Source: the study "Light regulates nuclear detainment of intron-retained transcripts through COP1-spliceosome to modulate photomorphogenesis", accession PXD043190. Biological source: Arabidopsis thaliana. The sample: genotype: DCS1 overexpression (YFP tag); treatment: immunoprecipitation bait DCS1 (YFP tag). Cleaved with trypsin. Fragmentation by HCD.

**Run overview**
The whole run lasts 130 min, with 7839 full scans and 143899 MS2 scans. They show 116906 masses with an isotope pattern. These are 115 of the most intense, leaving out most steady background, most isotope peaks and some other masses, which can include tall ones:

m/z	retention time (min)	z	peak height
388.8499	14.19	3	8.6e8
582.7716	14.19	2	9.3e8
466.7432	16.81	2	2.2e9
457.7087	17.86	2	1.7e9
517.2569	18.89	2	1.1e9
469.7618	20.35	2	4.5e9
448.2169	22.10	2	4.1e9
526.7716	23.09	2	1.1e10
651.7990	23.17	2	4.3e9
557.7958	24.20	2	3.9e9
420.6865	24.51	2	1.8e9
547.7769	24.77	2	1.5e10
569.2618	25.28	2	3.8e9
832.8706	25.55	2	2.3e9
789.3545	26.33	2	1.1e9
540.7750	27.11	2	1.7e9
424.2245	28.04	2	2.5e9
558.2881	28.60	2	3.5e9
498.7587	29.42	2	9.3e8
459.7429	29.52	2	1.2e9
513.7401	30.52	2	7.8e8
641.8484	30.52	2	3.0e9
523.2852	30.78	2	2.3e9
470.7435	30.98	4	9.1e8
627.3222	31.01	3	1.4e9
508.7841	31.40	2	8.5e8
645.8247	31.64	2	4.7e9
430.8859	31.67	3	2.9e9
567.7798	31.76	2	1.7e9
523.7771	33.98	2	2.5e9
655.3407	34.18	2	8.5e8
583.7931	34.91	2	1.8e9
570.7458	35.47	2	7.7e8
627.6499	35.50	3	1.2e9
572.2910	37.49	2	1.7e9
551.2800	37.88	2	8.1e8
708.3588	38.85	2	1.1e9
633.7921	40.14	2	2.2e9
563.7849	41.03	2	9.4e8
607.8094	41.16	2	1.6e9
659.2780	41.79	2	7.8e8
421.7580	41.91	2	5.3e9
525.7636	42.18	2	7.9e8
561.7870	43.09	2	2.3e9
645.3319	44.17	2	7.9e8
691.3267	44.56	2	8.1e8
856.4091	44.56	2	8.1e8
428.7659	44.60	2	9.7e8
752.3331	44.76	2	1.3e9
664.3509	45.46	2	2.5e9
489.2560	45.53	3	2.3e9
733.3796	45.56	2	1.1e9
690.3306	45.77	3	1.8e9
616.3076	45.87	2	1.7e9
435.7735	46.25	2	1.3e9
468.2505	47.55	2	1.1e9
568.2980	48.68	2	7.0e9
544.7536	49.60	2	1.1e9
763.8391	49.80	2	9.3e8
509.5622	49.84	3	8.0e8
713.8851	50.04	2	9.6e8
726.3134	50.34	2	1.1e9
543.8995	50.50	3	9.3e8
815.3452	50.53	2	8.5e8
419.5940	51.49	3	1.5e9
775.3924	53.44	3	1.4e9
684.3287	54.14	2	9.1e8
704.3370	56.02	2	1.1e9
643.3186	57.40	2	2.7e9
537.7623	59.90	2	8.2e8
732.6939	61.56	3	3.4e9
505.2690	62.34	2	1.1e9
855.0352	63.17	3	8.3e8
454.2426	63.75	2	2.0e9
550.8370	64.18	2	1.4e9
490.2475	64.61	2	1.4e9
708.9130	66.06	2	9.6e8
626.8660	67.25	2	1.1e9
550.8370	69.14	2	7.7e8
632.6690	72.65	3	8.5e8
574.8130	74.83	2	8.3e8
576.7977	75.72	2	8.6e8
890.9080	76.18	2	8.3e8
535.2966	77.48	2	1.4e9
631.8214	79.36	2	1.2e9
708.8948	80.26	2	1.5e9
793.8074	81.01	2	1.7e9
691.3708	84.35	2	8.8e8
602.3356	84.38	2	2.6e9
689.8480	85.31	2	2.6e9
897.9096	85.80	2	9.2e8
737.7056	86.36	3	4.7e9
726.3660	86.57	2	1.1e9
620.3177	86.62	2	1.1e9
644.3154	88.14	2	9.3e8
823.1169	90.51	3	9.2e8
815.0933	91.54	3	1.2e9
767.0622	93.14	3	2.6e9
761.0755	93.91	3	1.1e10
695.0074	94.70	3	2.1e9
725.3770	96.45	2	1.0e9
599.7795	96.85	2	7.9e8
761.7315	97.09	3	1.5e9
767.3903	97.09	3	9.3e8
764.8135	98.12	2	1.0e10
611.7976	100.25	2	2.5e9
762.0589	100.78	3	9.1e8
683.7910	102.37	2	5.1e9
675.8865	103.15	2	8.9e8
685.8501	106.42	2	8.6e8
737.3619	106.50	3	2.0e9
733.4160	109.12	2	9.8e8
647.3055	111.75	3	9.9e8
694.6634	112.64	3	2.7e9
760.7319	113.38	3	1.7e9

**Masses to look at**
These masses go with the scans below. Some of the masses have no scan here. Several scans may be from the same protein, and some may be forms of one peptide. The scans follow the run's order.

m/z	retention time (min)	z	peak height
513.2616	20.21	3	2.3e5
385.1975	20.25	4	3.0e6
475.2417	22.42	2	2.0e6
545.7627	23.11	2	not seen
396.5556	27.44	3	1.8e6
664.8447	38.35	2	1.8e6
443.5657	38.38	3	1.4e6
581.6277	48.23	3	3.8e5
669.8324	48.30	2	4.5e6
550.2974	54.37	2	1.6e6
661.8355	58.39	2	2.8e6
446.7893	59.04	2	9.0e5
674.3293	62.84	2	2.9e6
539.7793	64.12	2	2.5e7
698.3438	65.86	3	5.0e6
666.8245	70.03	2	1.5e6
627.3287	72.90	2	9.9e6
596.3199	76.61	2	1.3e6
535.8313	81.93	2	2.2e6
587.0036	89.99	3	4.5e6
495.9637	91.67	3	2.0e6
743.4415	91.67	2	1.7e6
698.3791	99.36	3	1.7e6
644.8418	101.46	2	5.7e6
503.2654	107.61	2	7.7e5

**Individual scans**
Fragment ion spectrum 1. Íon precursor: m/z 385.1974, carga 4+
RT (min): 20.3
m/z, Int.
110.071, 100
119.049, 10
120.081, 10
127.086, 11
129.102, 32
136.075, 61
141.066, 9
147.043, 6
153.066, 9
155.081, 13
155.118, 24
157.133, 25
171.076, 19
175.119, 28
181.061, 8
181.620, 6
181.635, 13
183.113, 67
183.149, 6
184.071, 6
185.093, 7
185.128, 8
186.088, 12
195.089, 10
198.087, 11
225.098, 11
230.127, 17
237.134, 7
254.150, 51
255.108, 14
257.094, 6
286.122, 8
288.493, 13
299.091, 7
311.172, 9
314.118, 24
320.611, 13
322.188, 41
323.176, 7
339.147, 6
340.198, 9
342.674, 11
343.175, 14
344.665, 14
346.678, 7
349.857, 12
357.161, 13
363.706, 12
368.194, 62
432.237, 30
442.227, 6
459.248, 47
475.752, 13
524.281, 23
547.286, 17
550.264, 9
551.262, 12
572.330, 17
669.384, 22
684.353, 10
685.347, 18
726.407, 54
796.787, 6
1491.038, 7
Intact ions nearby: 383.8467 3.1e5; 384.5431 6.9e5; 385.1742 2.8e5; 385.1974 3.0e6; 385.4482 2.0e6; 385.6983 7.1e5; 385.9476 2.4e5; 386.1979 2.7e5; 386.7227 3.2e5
What each peak is: 110.071 imm H | 120.081 imm F | 175.119 y1 | 198.087 b2-CH4SO | 230.127 y3^2+ | 288.493 y7^3+ | 322.188 y2 | 349.857 y9^3+ | 363.706 y6^2+ | 432.237 y7^2+ | 459.248 y3 | 475.752 y8^2+ | 524.281 y9^2+ | 572.330 y4 | 669.384 y5 | 726.407 y6
Hits:
* M(+15.99)NTKPSHGPIHFR (confidence 99%)

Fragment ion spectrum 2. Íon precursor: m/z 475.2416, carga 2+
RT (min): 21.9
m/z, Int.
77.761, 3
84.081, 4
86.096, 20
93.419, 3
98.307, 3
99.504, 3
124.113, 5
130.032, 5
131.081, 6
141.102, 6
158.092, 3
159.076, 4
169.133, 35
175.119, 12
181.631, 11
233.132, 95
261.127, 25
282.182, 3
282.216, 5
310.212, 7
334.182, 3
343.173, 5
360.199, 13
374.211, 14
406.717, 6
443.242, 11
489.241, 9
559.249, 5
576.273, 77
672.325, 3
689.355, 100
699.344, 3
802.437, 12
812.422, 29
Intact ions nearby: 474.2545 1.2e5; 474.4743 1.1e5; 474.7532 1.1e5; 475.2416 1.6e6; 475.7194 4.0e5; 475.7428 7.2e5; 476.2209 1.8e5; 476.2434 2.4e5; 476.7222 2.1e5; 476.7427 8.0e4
What each peak is: 86.096 imm L/I | 158.092 y1-NH3 | 175.119 y1 | 233.132 a2 | 261.127 b2 | 310.212 b3-CH4SO | 343.173 y3-NH3 | 360.199 y3 | 374.211 b3 | 443.242 prec-CH4SO^2+ | 489.241 y4 | 559.249 y5-NH3 | 576.273 y5 | 672.325 y6-NH3 | 689.355 y6 | 802.437 y7
Hits:
* M(+15.99)IISEANR (confidence 99%)

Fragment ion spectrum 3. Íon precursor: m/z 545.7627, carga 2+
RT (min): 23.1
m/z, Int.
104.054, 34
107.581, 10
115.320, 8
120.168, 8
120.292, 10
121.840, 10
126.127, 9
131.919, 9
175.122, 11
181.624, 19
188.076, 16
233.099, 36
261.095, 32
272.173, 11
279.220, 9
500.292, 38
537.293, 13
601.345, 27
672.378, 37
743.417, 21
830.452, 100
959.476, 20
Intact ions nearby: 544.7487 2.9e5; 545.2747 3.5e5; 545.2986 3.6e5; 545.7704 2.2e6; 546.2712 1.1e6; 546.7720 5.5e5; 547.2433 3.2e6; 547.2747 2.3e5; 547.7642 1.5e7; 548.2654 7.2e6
What each peak is: 104.054 imm M | 175.122 y1 | 233.099 a2 | 261.095 b2 | 500.292 y4 | 601.345 y5 | 672.378 y6 | 743.417 y7 | 830.452 y8
Hits:
* MESAATPVER (confidence 99%)

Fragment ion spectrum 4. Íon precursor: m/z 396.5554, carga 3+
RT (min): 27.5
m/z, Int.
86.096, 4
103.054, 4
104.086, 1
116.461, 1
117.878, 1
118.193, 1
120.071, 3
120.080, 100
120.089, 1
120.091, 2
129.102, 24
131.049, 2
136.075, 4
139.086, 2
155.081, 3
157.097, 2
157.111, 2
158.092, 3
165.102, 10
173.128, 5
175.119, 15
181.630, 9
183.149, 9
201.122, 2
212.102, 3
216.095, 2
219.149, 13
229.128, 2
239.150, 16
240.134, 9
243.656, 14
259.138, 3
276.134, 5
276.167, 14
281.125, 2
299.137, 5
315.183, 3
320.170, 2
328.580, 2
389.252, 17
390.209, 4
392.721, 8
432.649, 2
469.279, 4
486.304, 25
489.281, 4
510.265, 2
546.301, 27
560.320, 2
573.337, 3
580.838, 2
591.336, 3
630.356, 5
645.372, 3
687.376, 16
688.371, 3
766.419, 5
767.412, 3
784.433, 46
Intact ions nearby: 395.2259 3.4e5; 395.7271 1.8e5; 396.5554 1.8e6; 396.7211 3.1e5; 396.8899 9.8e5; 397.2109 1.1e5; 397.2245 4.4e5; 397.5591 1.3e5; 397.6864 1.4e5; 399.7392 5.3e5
What each peak is: 86.096 imm L/I | 120.080 imm F | 155.081 internal PG | 157.111 y1-H2O | 158.092 y1-NH3 | 175.119 y1 | 212.102 internal PGG | 243.656 y4^2+ | 259.138 y2-NH3 | 276.134 b2 | 276.167 y2 | 299.137 internal PGGS | 389.252 y3 | 392.721 y8^2+ | 469.279 y4-NH3 | 486.304 y4 | 573.337 y5 | 630.356 y6 | 687.376 y7 | 766.419 y8-H2O | 767.412 y8-NH3 | 784.433 y8
Hits:
* FQKPGGSPITR (confidence 99%)

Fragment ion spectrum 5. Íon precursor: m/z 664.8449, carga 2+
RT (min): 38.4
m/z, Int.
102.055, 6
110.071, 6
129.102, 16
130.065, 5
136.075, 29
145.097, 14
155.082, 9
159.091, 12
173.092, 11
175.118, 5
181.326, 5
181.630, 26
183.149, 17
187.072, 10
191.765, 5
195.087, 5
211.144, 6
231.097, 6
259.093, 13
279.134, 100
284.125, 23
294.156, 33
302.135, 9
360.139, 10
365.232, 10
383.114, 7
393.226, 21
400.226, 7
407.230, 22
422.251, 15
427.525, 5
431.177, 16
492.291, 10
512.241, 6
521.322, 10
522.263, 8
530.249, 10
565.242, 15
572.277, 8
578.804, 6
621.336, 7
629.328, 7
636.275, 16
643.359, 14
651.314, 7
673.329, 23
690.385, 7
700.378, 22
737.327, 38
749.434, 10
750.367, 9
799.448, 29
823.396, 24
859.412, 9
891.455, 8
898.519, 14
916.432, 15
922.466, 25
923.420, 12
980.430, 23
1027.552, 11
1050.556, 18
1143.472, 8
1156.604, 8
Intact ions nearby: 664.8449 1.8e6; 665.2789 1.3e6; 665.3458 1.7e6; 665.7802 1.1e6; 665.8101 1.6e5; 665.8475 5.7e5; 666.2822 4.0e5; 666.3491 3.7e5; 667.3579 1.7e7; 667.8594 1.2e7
What each peak is: 102.055 imm E | 110.071 imm H | 136.075 imm Y | 145.097 a2 | 155.082 b2-H2O | 173.092 b2 | 195.087 internal GH | 231.097 internal TE | 259.093 internal EE | 279.134 y2 | 284.125 b3-H2O | 294.156 internal VGH | 302.135 b3 | 360.139 internal TEE | 365.232 internal HVK | 393.226 internal VVGH | 400.226 y7^2+ | 407.230 y3 | 422.251 internal GHVK | 431.177 b4 | 512.241 b5-H2O | 530.249 b5 | 578.804 y10^2+ | 629.328 y11^2+ | 643.359 y5 | 700.378 y6 | 799.448 y7 | 823.396 b8 | 898.519 y8 | 922.466 b9 | 1027.552 y9 | 1050.556 b10 | 1156.604 y10
Hits:
* ATEEVVGHVKPY (confidence 99%)

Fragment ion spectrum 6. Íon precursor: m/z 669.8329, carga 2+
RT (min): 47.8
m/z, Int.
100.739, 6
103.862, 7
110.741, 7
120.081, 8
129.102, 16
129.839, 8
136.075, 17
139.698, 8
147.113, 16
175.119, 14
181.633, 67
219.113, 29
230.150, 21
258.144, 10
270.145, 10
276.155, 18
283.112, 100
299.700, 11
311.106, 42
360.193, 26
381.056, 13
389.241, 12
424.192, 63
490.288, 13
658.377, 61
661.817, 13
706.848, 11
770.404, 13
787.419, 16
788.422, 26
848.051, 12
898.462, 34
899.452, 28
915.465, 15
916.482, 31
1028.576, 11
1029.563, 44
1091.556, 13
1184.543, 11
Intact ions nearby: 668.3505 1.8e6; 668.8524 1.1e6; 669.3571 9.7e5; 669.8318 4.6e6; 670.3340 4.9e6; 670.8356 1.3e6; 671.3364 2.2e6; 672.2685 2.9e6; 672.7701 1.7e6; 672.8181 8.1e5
What each peak is: 129.102 y1-H2O | 136.075 imm Y | 147.113 y1 | 258.144 y2-H2O | 270.145 internal PAT | 276.155 y2 | 283.112 a2 | 311.106 b2 | 360.193 b3-CH4SO | 389.241 y3 | 424.192 b3 | 490.288 y4 | 658.377 y6 | 787.419 y7
Hits:
* M(+15.99)YIQEPATIEK (confidence 99%)

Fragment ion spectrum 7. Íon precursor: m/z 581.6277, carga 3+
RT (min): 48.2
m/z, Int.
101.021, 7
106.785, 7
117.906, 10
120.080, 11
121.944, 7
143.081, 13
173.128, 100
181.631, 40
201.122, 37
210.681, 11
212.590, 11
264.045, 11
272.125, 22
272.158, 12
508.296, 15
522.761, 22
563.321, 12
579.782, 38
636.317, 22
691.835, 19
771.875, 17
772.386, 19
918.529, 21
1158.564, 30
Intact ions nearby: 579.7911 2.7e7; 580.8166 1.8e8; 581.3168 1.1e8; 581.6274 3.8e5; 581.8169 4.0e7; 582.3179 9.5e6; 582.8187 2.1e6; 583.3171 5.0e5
What each peak is: 143.081 internal AA | 173.128 a2 | 201.122 b2 | 272.125 internal AAE | 272.158 b3 | 522.761 y10^2+ | 579.782 y12^2+ | 636.317 y13^2+ | 691.835 y14-H2O^2+ | 771.875 y16^2+ | 1158.564 y12
Hits:
* SIAAEIGGPGPHSYTASK (confidence 90%)

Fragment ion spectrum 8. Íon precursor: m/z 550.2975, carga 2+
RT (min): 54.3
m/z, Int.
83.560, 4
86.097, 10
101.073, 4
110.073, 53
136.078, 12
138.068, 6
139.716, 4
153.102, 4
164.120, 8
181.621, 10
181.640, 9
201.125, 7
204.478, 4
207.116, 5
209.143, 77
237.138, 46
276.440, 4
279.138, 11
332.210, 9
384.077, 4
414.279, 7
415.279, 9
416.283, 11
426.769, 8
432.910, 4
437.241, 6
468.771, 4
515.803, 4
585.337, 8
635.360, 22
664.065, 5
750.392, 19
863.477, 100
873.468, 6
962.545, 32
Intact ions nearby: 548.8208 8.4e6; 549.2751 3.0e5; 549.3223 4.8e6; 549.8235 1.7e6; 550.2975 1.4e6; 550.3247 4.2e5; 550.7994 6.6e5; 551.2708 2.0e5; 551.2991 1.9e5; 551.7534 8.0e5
What each peak is: 86.097 imm L/I | 110.073 imm H | 136.078 imm Y | 201.125 internal SL | 209.143 a2 | 237.138 b2 | 279.138 y2 | 332.210 b3-H2O | 635.360 y5 | 750.392 y6 | 863.477 y7 | 962.545 y8
Hits:
* HVLDSLRPY (confidence 99%)

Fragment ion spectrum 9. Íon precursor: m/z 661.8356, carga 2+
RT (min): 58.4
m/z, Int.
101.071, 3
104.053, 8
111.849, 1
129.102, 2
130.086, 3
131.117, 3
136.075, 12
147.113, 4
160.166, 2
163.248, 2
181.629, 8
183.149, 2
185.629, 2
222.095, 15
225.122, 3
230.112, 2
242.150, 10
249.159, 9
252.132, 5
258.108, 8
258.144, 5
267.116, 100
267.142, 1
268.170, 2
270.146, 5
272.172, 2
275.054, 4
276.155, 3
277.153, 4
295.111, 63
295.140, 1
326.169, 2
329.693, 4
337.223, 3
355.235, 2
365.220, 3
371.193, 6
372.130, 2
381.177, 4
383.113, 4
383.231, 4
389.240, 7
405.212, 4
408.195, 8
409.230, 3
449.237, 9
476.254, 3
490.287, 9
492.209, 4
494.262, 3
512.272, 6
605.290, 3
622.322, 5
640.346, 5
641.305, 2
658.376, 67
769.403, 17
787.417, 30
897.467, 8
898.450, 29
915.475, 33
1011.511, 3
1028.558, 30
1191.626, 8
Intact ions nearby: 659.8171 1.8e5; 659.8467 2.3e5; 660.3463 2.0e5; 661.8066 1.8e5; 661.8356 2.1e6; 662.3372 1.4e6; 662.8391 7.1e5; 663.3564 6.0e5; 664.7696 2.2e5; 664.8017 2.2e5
Compared with scan 6, the neutral mass is about 15.99 Da lighter. Recurring here: scan 6's y1, y2, y3, y4, y6 and y7. Shifted by that mass: that scan's b2 to 295.111, b3 to 408.195.
What each peak is: 101.071 imm Q | 104.053 imm M | 129.102 y1-H2O | 130.086 y1-NH3 | 136.075 imm Y | 147.113 y1 | 230.112 internal QE-CO | 242.150 internal IQ | 249.159 internal YI-CO | 252.132 internal PAT-H2O | 258.108 internal QE | 258.144 y2-H2O | 267.116 a2 | 270.146 internal PAT | 276.155 y2 | 277.153 internal YI | 295.111 b2 | 329.693 y6^2+ | 371.193 internal IQE | 383.231 internal PATI | 389.240 y3 | 405.212 internal YIQ | 408.195 b3 | 449.237 y8-H2O^2+ | 490.287 y4 | 512.272 internal PATIE | 658.376 y6 | 769.403 y7-H2O | 787.417 y7 | 897.467 y8-H2O | 898.450 y8-NH3 | 915.475 y8 | 1028.558 y9 | 1191.626 y10
Hits:
* MYIQEPATIEK (confidence 99%)

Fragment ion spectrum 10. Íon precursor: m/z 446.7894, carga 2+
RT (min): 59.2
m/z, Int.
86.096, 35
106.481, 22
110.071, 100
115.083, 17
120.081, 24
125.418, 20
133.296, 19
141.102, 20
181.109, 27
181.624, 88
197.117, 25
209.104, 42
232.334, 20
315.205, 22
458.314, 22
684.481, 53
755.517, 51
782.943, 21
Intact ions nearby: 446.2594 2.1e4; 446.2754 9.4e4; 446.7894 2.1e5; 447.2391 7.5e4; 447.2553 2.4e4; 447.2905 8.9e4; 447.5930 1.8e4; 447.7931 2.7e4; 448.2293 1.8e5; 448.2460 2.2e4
What each peak is: 86.096 imm L/I | 110.071 imm H | 181.109 a2 | 209.104 b2 | 458.314 y4 | 684.481 y6 | 755.517 y7
Hits:
* HALIGLIR (confidence 80%)
* HALLGLIR (confidence 10%)
I/L variants: identical fragment masses.

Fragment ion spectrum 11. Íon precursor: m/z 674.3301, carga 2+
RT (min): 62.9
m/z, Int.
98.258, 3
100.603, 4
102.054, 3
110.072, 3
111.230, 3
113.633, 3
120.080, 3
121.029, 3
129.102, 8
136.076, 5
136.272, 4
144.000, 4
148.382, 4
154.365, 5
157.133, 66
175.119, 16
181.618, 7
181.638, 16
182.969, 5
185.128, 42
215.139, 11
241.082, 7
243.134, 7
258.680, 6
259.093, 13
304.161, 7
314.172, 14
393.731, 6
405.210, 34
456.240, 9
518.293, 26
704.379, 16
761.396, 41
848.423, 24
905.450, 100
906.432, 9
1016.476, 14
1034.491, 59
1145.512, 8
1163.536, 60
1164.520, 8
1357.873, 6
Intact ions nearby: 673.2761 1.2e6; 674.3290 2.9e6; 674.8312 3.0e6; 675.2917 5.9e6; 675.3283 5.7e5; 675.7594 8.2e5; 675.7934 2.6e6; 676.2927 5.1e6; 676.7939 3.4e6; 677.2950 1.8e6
What each peak is: 102.054 imm E | 157.133 a2 | 175.119 y1 | 185.128 b2 | 215.139 internal IT | 241.082 internal EE-H2O | 243.134 internal LE | 259.093 internal EE | 304.161 y2 | 314.172 b3 | 405.210 y3 | 518.293 y4 | 704.379 y5 | 761.396 y6 | 848.423 y7 | 905.450 y8 | 1016.476 y9-H2O | 1034.491 y9 | 1145.512 y10-H2O | 1163.536 y10
Hits:
* ALEEGSGWITER (confidence 99%)

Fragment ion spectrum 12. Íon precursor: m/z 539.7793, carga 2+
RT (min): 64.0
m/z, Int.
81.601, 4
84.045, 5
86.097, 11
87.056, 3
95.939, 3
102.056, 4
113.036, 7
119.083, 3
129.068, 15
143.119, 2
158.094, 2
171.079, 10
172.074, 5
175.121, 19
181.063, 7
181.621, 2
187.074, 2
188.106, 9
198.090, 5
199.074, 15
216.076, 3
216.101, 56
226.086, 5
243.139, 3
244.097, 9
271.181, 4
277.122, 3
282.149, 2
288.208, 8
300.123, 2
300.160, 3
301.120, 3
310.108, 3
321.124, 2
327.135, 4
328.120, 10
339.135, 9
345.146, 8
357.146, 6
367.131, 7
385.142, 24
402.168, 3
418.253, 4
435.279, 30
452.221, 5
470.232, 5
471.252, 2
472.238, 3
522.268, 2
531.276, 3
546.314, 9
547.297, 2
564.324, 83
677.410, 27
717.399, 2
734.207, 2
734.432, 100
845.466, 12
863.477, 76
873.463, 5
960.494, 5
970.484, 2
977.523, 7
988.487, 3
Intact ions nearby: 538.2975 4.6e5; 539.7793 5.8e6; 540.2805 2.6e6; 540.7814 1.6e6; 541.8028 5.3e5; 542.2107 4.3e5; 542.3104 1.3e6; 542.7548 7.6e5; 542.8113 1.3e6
What each peak is: 84.045 imm E-H2O | 86.097 imm L/I | 87.056 imm N | 102.056 imm E | 158.094 y1-NH3 | 175.121 y1 | 187.074 internal EG | 188.106 a2 | 198.090 b2-H2O | 199.074 b2-NH3 | 216.101 b2 | 226.086 internal NE-H2O | 243.139 internal IE | 244.097 internal NE | 271.181 y2-NH3 | 277.122 internal EF | 282.149 internal EGI-H2O | 288.208 y2 | 300.160 internal EGI | 301.120 internal NEG | 327.135 b3-H2O | 328.120 b3-NH3 | 345.146 b3 | 385.142 b4-NH3 | 402.168 b4 | 418.253 y3-NH3 | 435.279 y3 | 531.276 prec-NH3^2+ | 546.314 y4-H2O | 547.297 y4-NH3 | 564.324 y4 | 677.410 y5 | 717.399 y6-NH3 | 734.432 y6 | 845.466 y7-H2O | 863.477 y7 | 960.494 y8-NH3 | 977.523 y8
Hits:
* TNEGIEFLR (confidence 99%)

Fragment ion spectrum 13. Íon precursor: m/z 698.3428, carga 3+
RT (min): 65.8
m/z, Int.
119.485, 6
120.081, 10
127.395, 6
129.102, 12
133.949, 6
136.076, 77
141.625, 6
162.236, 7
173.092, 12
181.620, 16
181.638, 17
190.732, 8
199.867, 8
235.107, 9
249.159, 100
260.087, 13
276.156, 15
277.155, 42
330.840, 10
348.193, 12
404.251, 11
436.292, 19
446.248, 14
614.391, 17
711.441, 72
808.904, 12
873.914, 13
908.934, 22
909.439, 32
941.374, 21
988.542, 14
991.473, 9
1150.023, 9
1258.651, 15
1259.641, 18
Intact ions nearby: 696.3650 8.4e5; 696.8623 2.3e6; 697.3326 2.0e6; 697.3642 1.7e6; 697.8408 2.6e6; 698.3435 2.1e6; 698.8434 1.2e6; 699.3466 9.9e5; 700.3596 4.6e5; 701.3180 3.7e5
What each peak is: 120.081 imm F | 129.102 y1-H2O | 136.076 imm Y | 235.107 internal YA | 249.159 a2 | 260.087 internal DGS | 276.156 y2 | 277.155 b2 | 348.193 b3 | 404.251 y3 | 436.292 internal PPLK | 614.391 y5 | 711.441 y6 | 808.904 y15^2+ | 908.934 y17^2+ | 909.439 b17^2+ | 1258.651 y11
Hits:
* LYAEDGSVDFNGNPPLKEK (confidence 90%)

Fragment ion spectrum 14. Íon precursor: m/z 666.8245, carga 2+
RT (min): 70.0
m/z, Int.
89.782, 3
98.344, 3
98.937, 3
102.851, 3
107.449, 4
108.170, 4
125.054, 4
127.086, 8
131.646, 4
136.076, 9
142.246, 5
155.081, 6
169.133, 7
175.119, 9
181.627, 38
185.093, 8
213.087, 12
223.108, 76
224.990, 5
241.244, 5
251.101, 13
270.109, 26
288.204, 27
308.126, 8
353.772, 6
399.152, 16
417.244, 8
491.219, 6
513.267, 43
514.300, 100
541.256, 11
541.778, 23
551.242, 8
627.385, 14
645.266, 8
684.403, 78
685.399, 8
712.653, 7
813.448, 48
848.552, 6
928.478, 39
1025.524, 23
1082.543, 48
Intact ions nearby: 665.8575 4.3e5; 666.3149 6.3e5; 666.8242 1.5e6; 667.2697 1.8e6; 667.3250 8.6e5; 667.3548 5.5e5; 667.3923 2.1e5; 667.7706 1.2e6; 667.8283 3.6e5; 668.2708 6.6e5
What each peak is: 127.086 internal GP-CO | 136.076 imm Y | 155.081 internal GP | 175.119 y1 | 185.093 internal PD-CO | 213.087 internal PD | 223.108 a2 | 251.101 b2 | 270.109 internal GPD | 288.204 y2 | 308.126 b3 | 399.152 internal GPDE | 417.244 y3 | 513.267 y9^2+ | 514.300 y4 | 541.778 y10^2+ | 627.385 y5 | 684.403 y6 | 813.448 y7 | 928.478 y8 | 1025.524 y9 | 1082.543 y10
Hits:
* SYGPDEGLPELR (confidence 99%)

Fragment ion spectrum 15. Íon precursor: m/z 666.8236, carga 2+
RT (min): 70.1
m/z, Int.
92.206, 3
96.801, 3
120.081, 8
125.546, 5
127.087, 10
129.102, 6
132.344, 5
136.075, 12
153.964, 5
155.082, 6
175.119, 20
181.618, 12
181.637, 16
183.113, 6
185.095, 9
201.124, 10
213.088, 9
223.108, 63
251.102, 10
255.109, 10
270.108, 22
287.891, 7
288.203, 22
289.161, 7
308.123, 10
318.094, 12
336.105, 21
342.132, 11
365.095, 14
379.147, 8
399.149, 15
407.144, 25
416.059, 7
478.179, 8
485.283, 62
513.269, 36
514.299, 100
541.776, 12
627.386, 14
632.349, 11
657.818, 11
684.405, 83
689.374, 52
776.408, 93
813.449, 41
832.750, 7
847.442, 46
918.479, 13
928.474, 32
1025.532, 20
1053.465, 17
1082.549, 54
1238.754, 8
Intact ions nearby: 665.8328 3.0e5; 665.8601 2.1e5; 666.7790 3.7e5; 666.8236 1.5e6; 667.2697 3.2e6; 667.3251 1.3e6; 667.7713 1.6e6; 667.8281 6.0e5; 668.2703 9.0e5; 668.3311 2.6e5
Same precursor as scan 14 and at about the same time. The peaks in common include scan 14's y5, y6, y7, y8, y9, y9^2+, y10 and y10^2+.
What each peak is: 127.087 internal GP-CO | 136.075 imm Y | 155.082 internal GP | 175.119 y1 | 213.088 internal PD | 223.108 a2 | 251.102 b2 | 270.108 internal GPD | 288.203 y2 | 308.123 b3 | 342.132 internal PDE | 399.149 internal GPDE | 513.269 y9^2+ | 514.299 y4 | 541.776 y10^2+ | 627.386 y5 | 657.818 prec-H2O^2+ | 684.405 y6 | 813.449 y7 | 928.474 y8 | 1025.532 y9 | 1082.549 y10
Hits:
* SYGPDEGLPELR (confidence 99%)

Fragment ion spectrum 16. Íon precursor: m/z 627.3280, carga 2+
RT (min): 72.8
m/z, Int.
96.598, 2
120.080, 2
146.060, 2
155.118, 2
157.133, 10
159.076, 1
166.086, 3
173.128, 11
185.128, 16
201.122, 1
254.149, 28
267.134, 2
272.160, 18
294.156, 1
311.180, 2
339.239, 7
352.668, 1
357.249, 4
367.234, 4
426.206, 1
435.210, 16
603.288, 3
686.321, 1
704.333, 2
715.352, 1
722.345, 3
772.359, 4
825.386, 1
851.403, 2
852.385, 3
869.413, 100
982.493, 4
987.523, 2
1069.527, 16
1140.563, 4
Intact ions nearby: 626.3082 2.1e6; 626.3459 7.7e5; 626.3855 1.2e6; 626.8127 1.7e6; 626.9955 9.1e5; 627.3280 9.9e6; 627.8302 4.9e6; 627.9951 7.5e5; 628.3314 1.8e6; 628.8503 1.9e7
What each peak is: 120.080 imm F | 157.133 a2 | 159.076 internal AS | 166.086 y1 | 173.128 internal SI-CO | 185.128 b2 | 201.122 internal SI | 254.149 b3-H2O | 267.134 y2 | 272.160 b3 | 311.180 internal PGR | 367.234 b4-H2O | 426.206 y7-H2O^2+ | 435.210 y7^2+ | 603.288 internal PGRYE | 704.333 internal PGRYET | 772.359 y6 | 851.403 y7-H2O | 852.385 y7-NH3 | 869.413 y7 | 982.493 y8 | 987.523 b9 | 1069.527 y9 | 1140.563 y10
Hits:
* LASIPGRYETF (confidence 99%)

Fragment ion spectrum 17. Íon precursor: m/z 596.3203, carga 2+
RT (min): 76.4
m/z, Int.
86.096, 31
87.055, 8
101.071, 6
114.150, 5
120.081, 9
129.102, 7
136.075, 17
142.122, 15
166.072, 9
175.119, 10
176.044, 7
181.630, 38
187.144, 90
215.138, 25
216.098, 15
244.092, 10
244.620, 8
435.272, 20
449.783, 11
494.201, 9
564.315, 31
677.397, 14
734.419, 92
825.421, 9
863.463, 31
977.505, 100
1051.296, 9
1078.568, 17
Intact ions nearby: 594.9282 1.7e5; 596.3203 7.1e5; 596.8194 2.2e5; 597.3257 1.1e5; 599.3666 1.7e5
Against scan 12, the neutral mass is about 113.08 Da heavier. The peaks in common include that scan's y1, y3, y4, y5, y6, y7 and y8.
What each peak is: 86.096 imm L/I | 87.055 imm N | 120.081 imm F | 175.119 y1 | 187.144 a2 | 215.138 b2 | 216.098 internal TN | 244.092 internal NE | 435.272 y3 | 564.315 y4 | 677.397 y5 | 734.419 y6 | 863.463 y7 | 977.505 y8
Hits:
* LTNEGIEFLR (confidence 99%)

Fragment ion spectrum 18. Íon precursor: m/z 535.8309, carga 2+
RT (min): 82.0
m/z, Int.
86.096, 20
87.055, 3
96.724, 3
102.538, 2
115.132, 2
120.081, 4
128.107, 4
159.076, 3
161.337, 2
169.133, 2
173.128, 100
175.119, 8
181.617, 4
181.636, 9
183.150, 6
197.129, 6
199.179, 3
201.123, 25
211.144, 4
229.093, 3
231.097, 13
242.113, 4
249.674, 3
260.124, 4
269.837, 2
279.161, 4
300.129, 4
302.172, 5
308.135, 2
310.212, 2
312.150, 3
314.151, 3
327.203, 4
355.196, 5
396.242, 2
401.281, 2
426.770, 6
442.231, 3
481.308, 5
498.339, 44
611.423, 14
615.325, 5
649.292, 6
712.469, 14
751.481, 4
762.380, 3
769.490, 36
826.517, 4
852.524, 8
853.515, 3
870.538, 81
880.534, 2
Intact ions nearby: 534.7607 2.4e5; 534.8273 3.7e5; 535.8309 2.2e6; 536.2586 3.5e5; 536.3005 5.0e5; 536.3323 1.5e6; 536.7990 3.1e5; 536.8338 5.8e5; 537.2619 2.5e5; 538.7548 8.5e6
What each peak is: 86.096 imm L/I | 159.076 internal TG | 173.128 a2 | 175.119 y1 | 183.150 internal LP-CO | 201.123 b2 | 211.144 internal LP | 242.113 internal TGT-H2O | 260.124 internal TGT | 302.172 b3 | 401.281 y3 | 426.770 y8-H2O^2+ | 442.231 b5-H2O | 481.308 y4-NH3 | 498.339 y4 | 611.423 y5 | 712.469 y6 | 751.481 y7-H2O | 769.490 y7 | 852.524 y8-H2O | 853.515 y8-NH3 | 870.538 y8
Hits:
* SITGTLPLIR (confidence 99%)

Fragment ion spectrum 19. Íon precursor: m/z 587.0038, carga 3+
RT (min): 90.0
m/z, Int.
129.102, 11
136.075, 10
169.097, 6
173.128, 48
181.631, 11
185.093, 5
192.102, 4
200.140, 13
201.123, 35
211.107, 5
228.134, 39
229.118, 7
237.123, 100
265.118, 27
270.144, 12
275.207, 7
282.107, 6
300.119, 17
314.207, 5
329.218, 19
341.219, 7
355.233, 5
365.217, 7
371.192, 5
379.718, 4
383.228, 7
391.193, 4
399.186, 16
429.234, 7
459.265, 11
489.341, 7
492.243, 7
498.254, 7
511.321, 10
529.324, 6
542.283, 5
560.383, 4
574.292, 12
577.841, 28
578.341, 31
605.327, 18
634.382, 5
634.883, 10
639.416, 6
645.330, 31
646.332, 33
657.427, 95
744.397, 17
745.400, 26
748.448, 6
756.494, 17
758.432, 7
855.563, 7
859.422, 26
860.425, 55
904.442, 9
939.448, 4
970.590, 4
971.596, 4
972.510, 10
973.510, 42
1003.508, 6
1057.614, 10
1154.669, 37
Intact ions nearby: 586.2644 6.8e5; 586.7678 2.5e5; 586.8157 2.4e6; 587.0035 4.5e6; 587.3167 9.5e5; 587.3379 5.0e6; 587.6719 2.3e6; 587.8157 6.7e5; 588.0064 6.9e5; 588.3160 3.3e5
What each peak is: 129.102 y1-H2O | 136.075 imm Y | 169.097 internal PA | 185.093 internal PS | 200.140 internal LN-CO | 228.134 internal LN | 237.123 a2 | 265.118 b2 | 270.144 internal PAT | 275.207 y2 | 282.107 internal PSD-H2O | 300.119 internal PSD | 329.218 y6^2+ | 341.219 internal LNL | 383.228 internal PATL | 399.186 internal PSDV | 489.341 y4 | 492.243 b4 | 498.254 internal PSDVV | 511.321 internal PATLK | 577.841 y11^2+ | 578.341 y11^2+ iso1 | 605.327 b5 | 634.382 y12^2+ | 639.416 y6-H2O | 657.427 y6 | 756.494 y7 | 855.563 y8 | 904.442 b8 | 970.590 y9 | 971.596 y9 iso1 | 1003.508 b9 | 1057.614 y10 | 1154.669 y11
Hits:
* TYLNLPSDVVPATLKK (confidence 99%)
Likely also present: SLLDVADNLGR (2+, m/z 586.82): 201.123 b2 | 314.207 b3 | 429.234 b4 | 459.265 y4 | 574.292 y5 | 645.330 y6 | 744.397 y7 | 859.422 y8 | 972.510 y9

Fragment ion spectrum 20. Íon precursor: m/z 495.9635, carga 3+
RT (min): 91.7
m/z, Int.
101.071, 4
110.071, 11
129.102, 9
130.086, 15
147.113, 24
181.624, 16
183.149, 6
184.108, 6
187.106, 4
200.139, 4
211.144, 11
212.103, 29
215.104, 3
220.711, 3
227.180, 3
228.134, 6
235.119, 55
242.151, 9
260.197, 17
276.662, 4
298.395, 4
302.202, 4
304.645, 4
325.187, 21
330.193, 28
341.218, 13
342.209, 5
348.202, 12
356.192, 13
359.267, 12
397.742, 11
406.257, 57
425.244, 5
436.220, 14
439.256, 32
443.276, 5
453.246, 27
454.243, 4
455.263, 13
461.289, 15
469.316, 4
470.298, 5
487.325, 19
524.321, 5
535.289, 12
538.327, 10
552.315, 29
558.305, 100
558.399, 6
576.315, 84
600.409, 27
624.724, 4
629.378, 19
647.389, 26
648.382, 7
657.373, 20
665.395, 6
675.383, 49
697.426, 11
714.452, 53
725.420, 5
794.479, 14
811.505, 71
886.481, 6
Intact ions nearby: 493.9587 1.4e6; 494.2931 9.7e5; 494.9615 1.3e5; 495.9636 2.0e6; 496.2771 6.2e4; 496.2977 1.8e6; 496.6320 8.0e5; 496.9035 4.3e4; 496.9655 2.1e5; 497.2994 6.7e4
What each peak is: 101.071 imm Q | 110.071 imm H | 129.102 y1-H2O | 130.086 y1-NH3 | 147.113 y1 | 183.149 internal PL-CO | 184.108 internal PN-CO | 187.106 internal DV-CO | 200.139 internal NL-CO | 211.144 internal PL | 212.103 internal PN | 215.104 internal DV | 228.134 internal NL | 235.119 b2 | 242.151 internal LQ | 260.197 y2 | 325.187 internal PNL | 330.193 b3-H2O | 341.218 internal LQV | 348.202 b3 | 356.192 internal NLQ | 359.267 y3 | 397.742 y7-NH3^2+ | 406.257 y7^2+ | 425.244 internal IDVP | 439.256 internal PLID | 443.276 b4-H2O | 453.246 internal PNLQ | 455.263 internal NLQV | 461.289 b4 | 469.316 y4-H2O | 470.298 y4-NH3 | 487.325 y4 | 538.327 internal PLIDV | 552.315 internal PNLQV | 558.305 b5-H2O | 576.315 b5 | 600.409 y5 | 647.389 a6 | 657.373 b6-H2O | 665.395 internal PNLQVI | 675.383 b6 | 697.426 y6-NH3 | 714.452 y6 | 794.479 y7-NH3 | 811.505 y7 | 886.481 b8
Hits:
* HPLIDVPNLQVIK (confidence 99%)

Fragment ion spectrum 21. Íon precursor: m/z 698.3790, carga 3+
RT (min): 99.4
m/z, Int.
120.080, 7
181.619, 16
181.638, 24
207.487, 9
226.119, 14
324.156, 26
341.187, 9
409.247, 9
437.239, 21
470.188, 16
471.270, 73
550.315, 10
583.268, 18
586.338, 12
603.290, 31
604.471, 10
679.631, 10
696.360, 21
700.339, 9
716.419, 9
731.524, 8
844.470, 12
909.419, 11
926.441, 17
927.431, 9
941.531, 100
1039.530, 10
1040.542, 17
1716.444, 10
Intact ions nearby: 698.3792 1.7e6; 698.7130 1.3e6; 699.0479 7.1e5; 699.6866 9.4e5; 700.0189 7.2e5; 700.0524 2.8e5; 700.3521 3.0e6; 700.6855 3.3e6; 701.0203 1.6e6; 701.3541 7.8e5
What each peak is: 120.080 imm F | 226.119 internal PQ | 324.156 internal PPE | 437.239 internal PPEL | 470.188 internal PQED | 471.270 y8^2+ | 583.268 internal PQEDL | 603.290 b5 | 696.360 internal PQEDLI | 700.339 b6 | 716.419 y6 | 844.470 y7 | 909.419 b8-NH3 | 926.441 b8 | 941.531 y8 | 1039.530 b9
Hits:
* FVQNNPPELIPQEDLIVK (confidence 90%)

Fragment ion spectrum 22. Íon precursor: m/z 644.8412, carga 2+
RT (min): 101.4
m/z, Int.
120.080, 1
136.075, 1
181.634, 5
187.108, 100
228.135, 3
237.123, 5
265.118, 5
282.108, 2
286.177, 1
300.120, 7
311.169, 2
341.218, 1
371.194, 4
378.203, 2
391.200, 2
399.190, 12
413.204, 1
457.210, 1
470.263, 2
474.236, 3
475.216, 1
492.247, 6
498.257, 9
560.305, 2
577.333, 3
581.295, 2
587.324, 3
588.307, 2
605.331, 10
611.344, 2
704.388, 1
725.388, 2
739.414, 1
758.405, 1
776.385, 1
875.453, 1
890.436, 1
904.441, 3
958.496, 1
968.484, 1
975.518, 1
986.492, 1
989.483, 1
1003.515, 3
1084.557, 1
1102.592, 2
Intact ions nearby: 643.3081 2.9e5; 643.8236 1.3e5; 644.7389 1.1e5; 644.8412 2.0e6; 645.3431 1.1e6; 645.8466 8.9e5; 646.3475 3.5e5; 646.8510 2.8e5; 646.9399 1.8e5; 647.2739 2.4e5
Relative to scan 19, this peptide measures about 470.32 Da lighter. Recurring here: scan 19's b2, b4, b5, b8 and b9. Moved by the same mass: scan 19's y6 to 187.108 (y2 here), y7 to 286.177 (y3 here).
What each peak is: 136.075 imm Y | 187.108 y2 | 228.135 internal LN | 237.123 a2 | 265.118 b2 | 282.108 internal PSD-H2O | 286.177 y3 | 300.120 internal PSD | 341.218 internal LNL | 378.203 b3 | 391.200 internal YLN | 399.190 internal PSDV | 413.204 internal LPSD | 474.236 b4-H2O | 475.216 b4-NH3 | 492.247 b4 | 498.257 internal PSDVV | 577.333 a5 | 587.324 b5-H2O | 588.307 b5-NH3 | 605.331 b5 | 904.441 b8 | 975.518 a9 | 986.492 b9-NH3 | 1003.515 b9 | 1084.557 b10-H2O | 1102.592 b10
Hits:
* TYLNLPSDVVPA (confidence 99%)

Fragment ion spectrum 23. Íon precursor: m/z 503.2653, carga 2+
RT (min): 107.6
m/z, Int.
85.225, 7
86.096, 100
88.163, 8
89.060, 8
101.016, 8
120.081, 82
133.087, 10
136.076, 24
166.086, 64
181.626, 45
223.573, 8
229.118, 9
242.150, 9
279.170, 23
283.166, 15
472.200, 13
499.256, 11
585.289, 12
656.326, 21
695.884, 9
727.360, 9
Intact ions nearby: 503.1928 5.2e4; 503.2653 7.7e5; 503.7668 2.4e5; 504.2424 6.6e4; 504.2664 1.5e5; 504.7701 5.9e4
What each peak is: 86.096 imm L/I | 120.081 imm F | 166.086 y1 | 229.118 b2 | 242.150 internal AGI | 279.170 y2 | 472.200 b5 | 585.289 b6 | 656.326 b7 | 727.360 b8
Hits:
* VEDAGIAALF (confidence 99%)

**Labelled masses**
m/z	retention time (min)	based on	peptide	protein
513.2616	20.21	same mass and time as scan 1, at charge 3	M(+15.99)NTKPSHGPIHFR	RPL13AA (or a close relative)
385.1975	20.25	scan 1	M(+15.99)NTKPSHGPIHFR	RPL13AA (or a close relative)
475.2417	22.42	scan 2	M(+15.99)IISEANR	RPS10C
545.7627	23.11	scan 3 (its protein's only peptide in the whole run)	MESAATPVER	AGD5 (rests on one peptide)
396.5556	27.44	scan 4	FQKPGGSPITR	NPF8.3 (or a close relative)
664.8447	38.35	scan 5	ATEEVVGHVKPY	At4g17830
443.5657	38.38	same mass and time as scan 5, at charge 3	ATEEVVGHVKPY	At4g17830
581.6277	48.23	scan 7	SIAAEIGGPGPHSYTASK	SDR4
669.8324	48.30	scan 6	M(+15.99)YIQEPATIEK	a variant or close relative of Mitochondrial ATP synthase subunit G protein (A0A5S9XWZ1)
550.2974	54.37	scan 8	HVLDSLRPY	At4g17830
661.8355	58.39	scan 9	MYIQEPATIEK	a variant or close relative of Mitochondrial ATP synthase subunit G protein (A0A5S9XWZ1)
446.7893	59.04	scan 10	HALIGLIR (I or L uncertain)	SDR4 (or a close relative)
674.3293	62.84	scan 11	ALEEGSGWITER	ISS1
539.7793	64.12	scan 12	TNEGIEFLR	RPS10C (or a close relative)
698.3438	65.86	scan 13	LYAEDGSVDFNGNPPLKEK	NPF8.3
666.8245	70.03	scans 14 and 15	SYGPDEGLPELR	ISS1
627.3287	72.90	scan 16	LASIPGRYETF	Mitochondrial ATP synthase subunit G protein (A0A5S9XWZ1)
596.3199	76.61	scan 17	LTNEGIEFLR	RPS10C (or a close relative)
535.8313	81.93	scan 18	SITGTLPLIR	At4g17830
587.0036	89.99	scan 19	TYLNLPSDVVPATLKK	RPS10C (or a close relative)
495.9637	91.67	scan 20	HPLIDVPNLQVIK	RPS10C (or a close relative)
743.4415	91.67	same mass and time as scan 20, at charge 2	HPLIDVPNLQVIK	RPS10C (or a close relative)
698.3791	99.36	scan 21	FVQNNPPELIPQEDLIVK	At4g17830
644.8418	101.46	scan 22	TYLNLPSDVVPA	RPS10C (or a close relative)
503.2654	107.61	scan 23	VEDAGIAALF	Mitochondrial ATP synthase subunit G protein (A0A5S9XWZ1)

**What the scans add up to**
- Scans 2, 12, 17, 19, 20 and 22: 6 peptides of Small ribosomal subunit protein eS10x (RPS10C, Q9LTF2). These scans cover residues 1-8, 32-44 and 68-93 of its 179 residues. 5 of the peptides could also come from a close relative.
- Scans 4 and 13: 2 peptides of Protein NRT1/ PTR FAMILY 8.3 (NPF8.3, P46032). These scans cover residues 23-41 and 255-265 of its 585 residues. 1 of the peptides could also come from a close relative.
- Scans 5, 8, 18 and 21: 4 peptides of Acetylornithine deacetylase (At4g17830, Q9C5C4). These scans cover residues 33-59 and 370-391 of its 440 residues.
- Scans 6, 9, 16 and 23: 3 peptides of Mitochondrial ATP synthase subunit G protein (C24_LOCUS19633, A0A5S9XWZ1) or of its close relatives.
- Scans 7 and 10: 2 peptides of Short-chain dehydrogenase reductase 4 (SDR4, F4J2Z7). These scans cover residues 182-207 of its 298 residues. 1 of the peptides could also come from a close relative.
- Scans 11, 14 and 15: 2 peptides of Aromatic aminotransferase ISS1 (ISS1, Q9C969). These scans cover residues 63-74 and 280-291 of its 394 residues.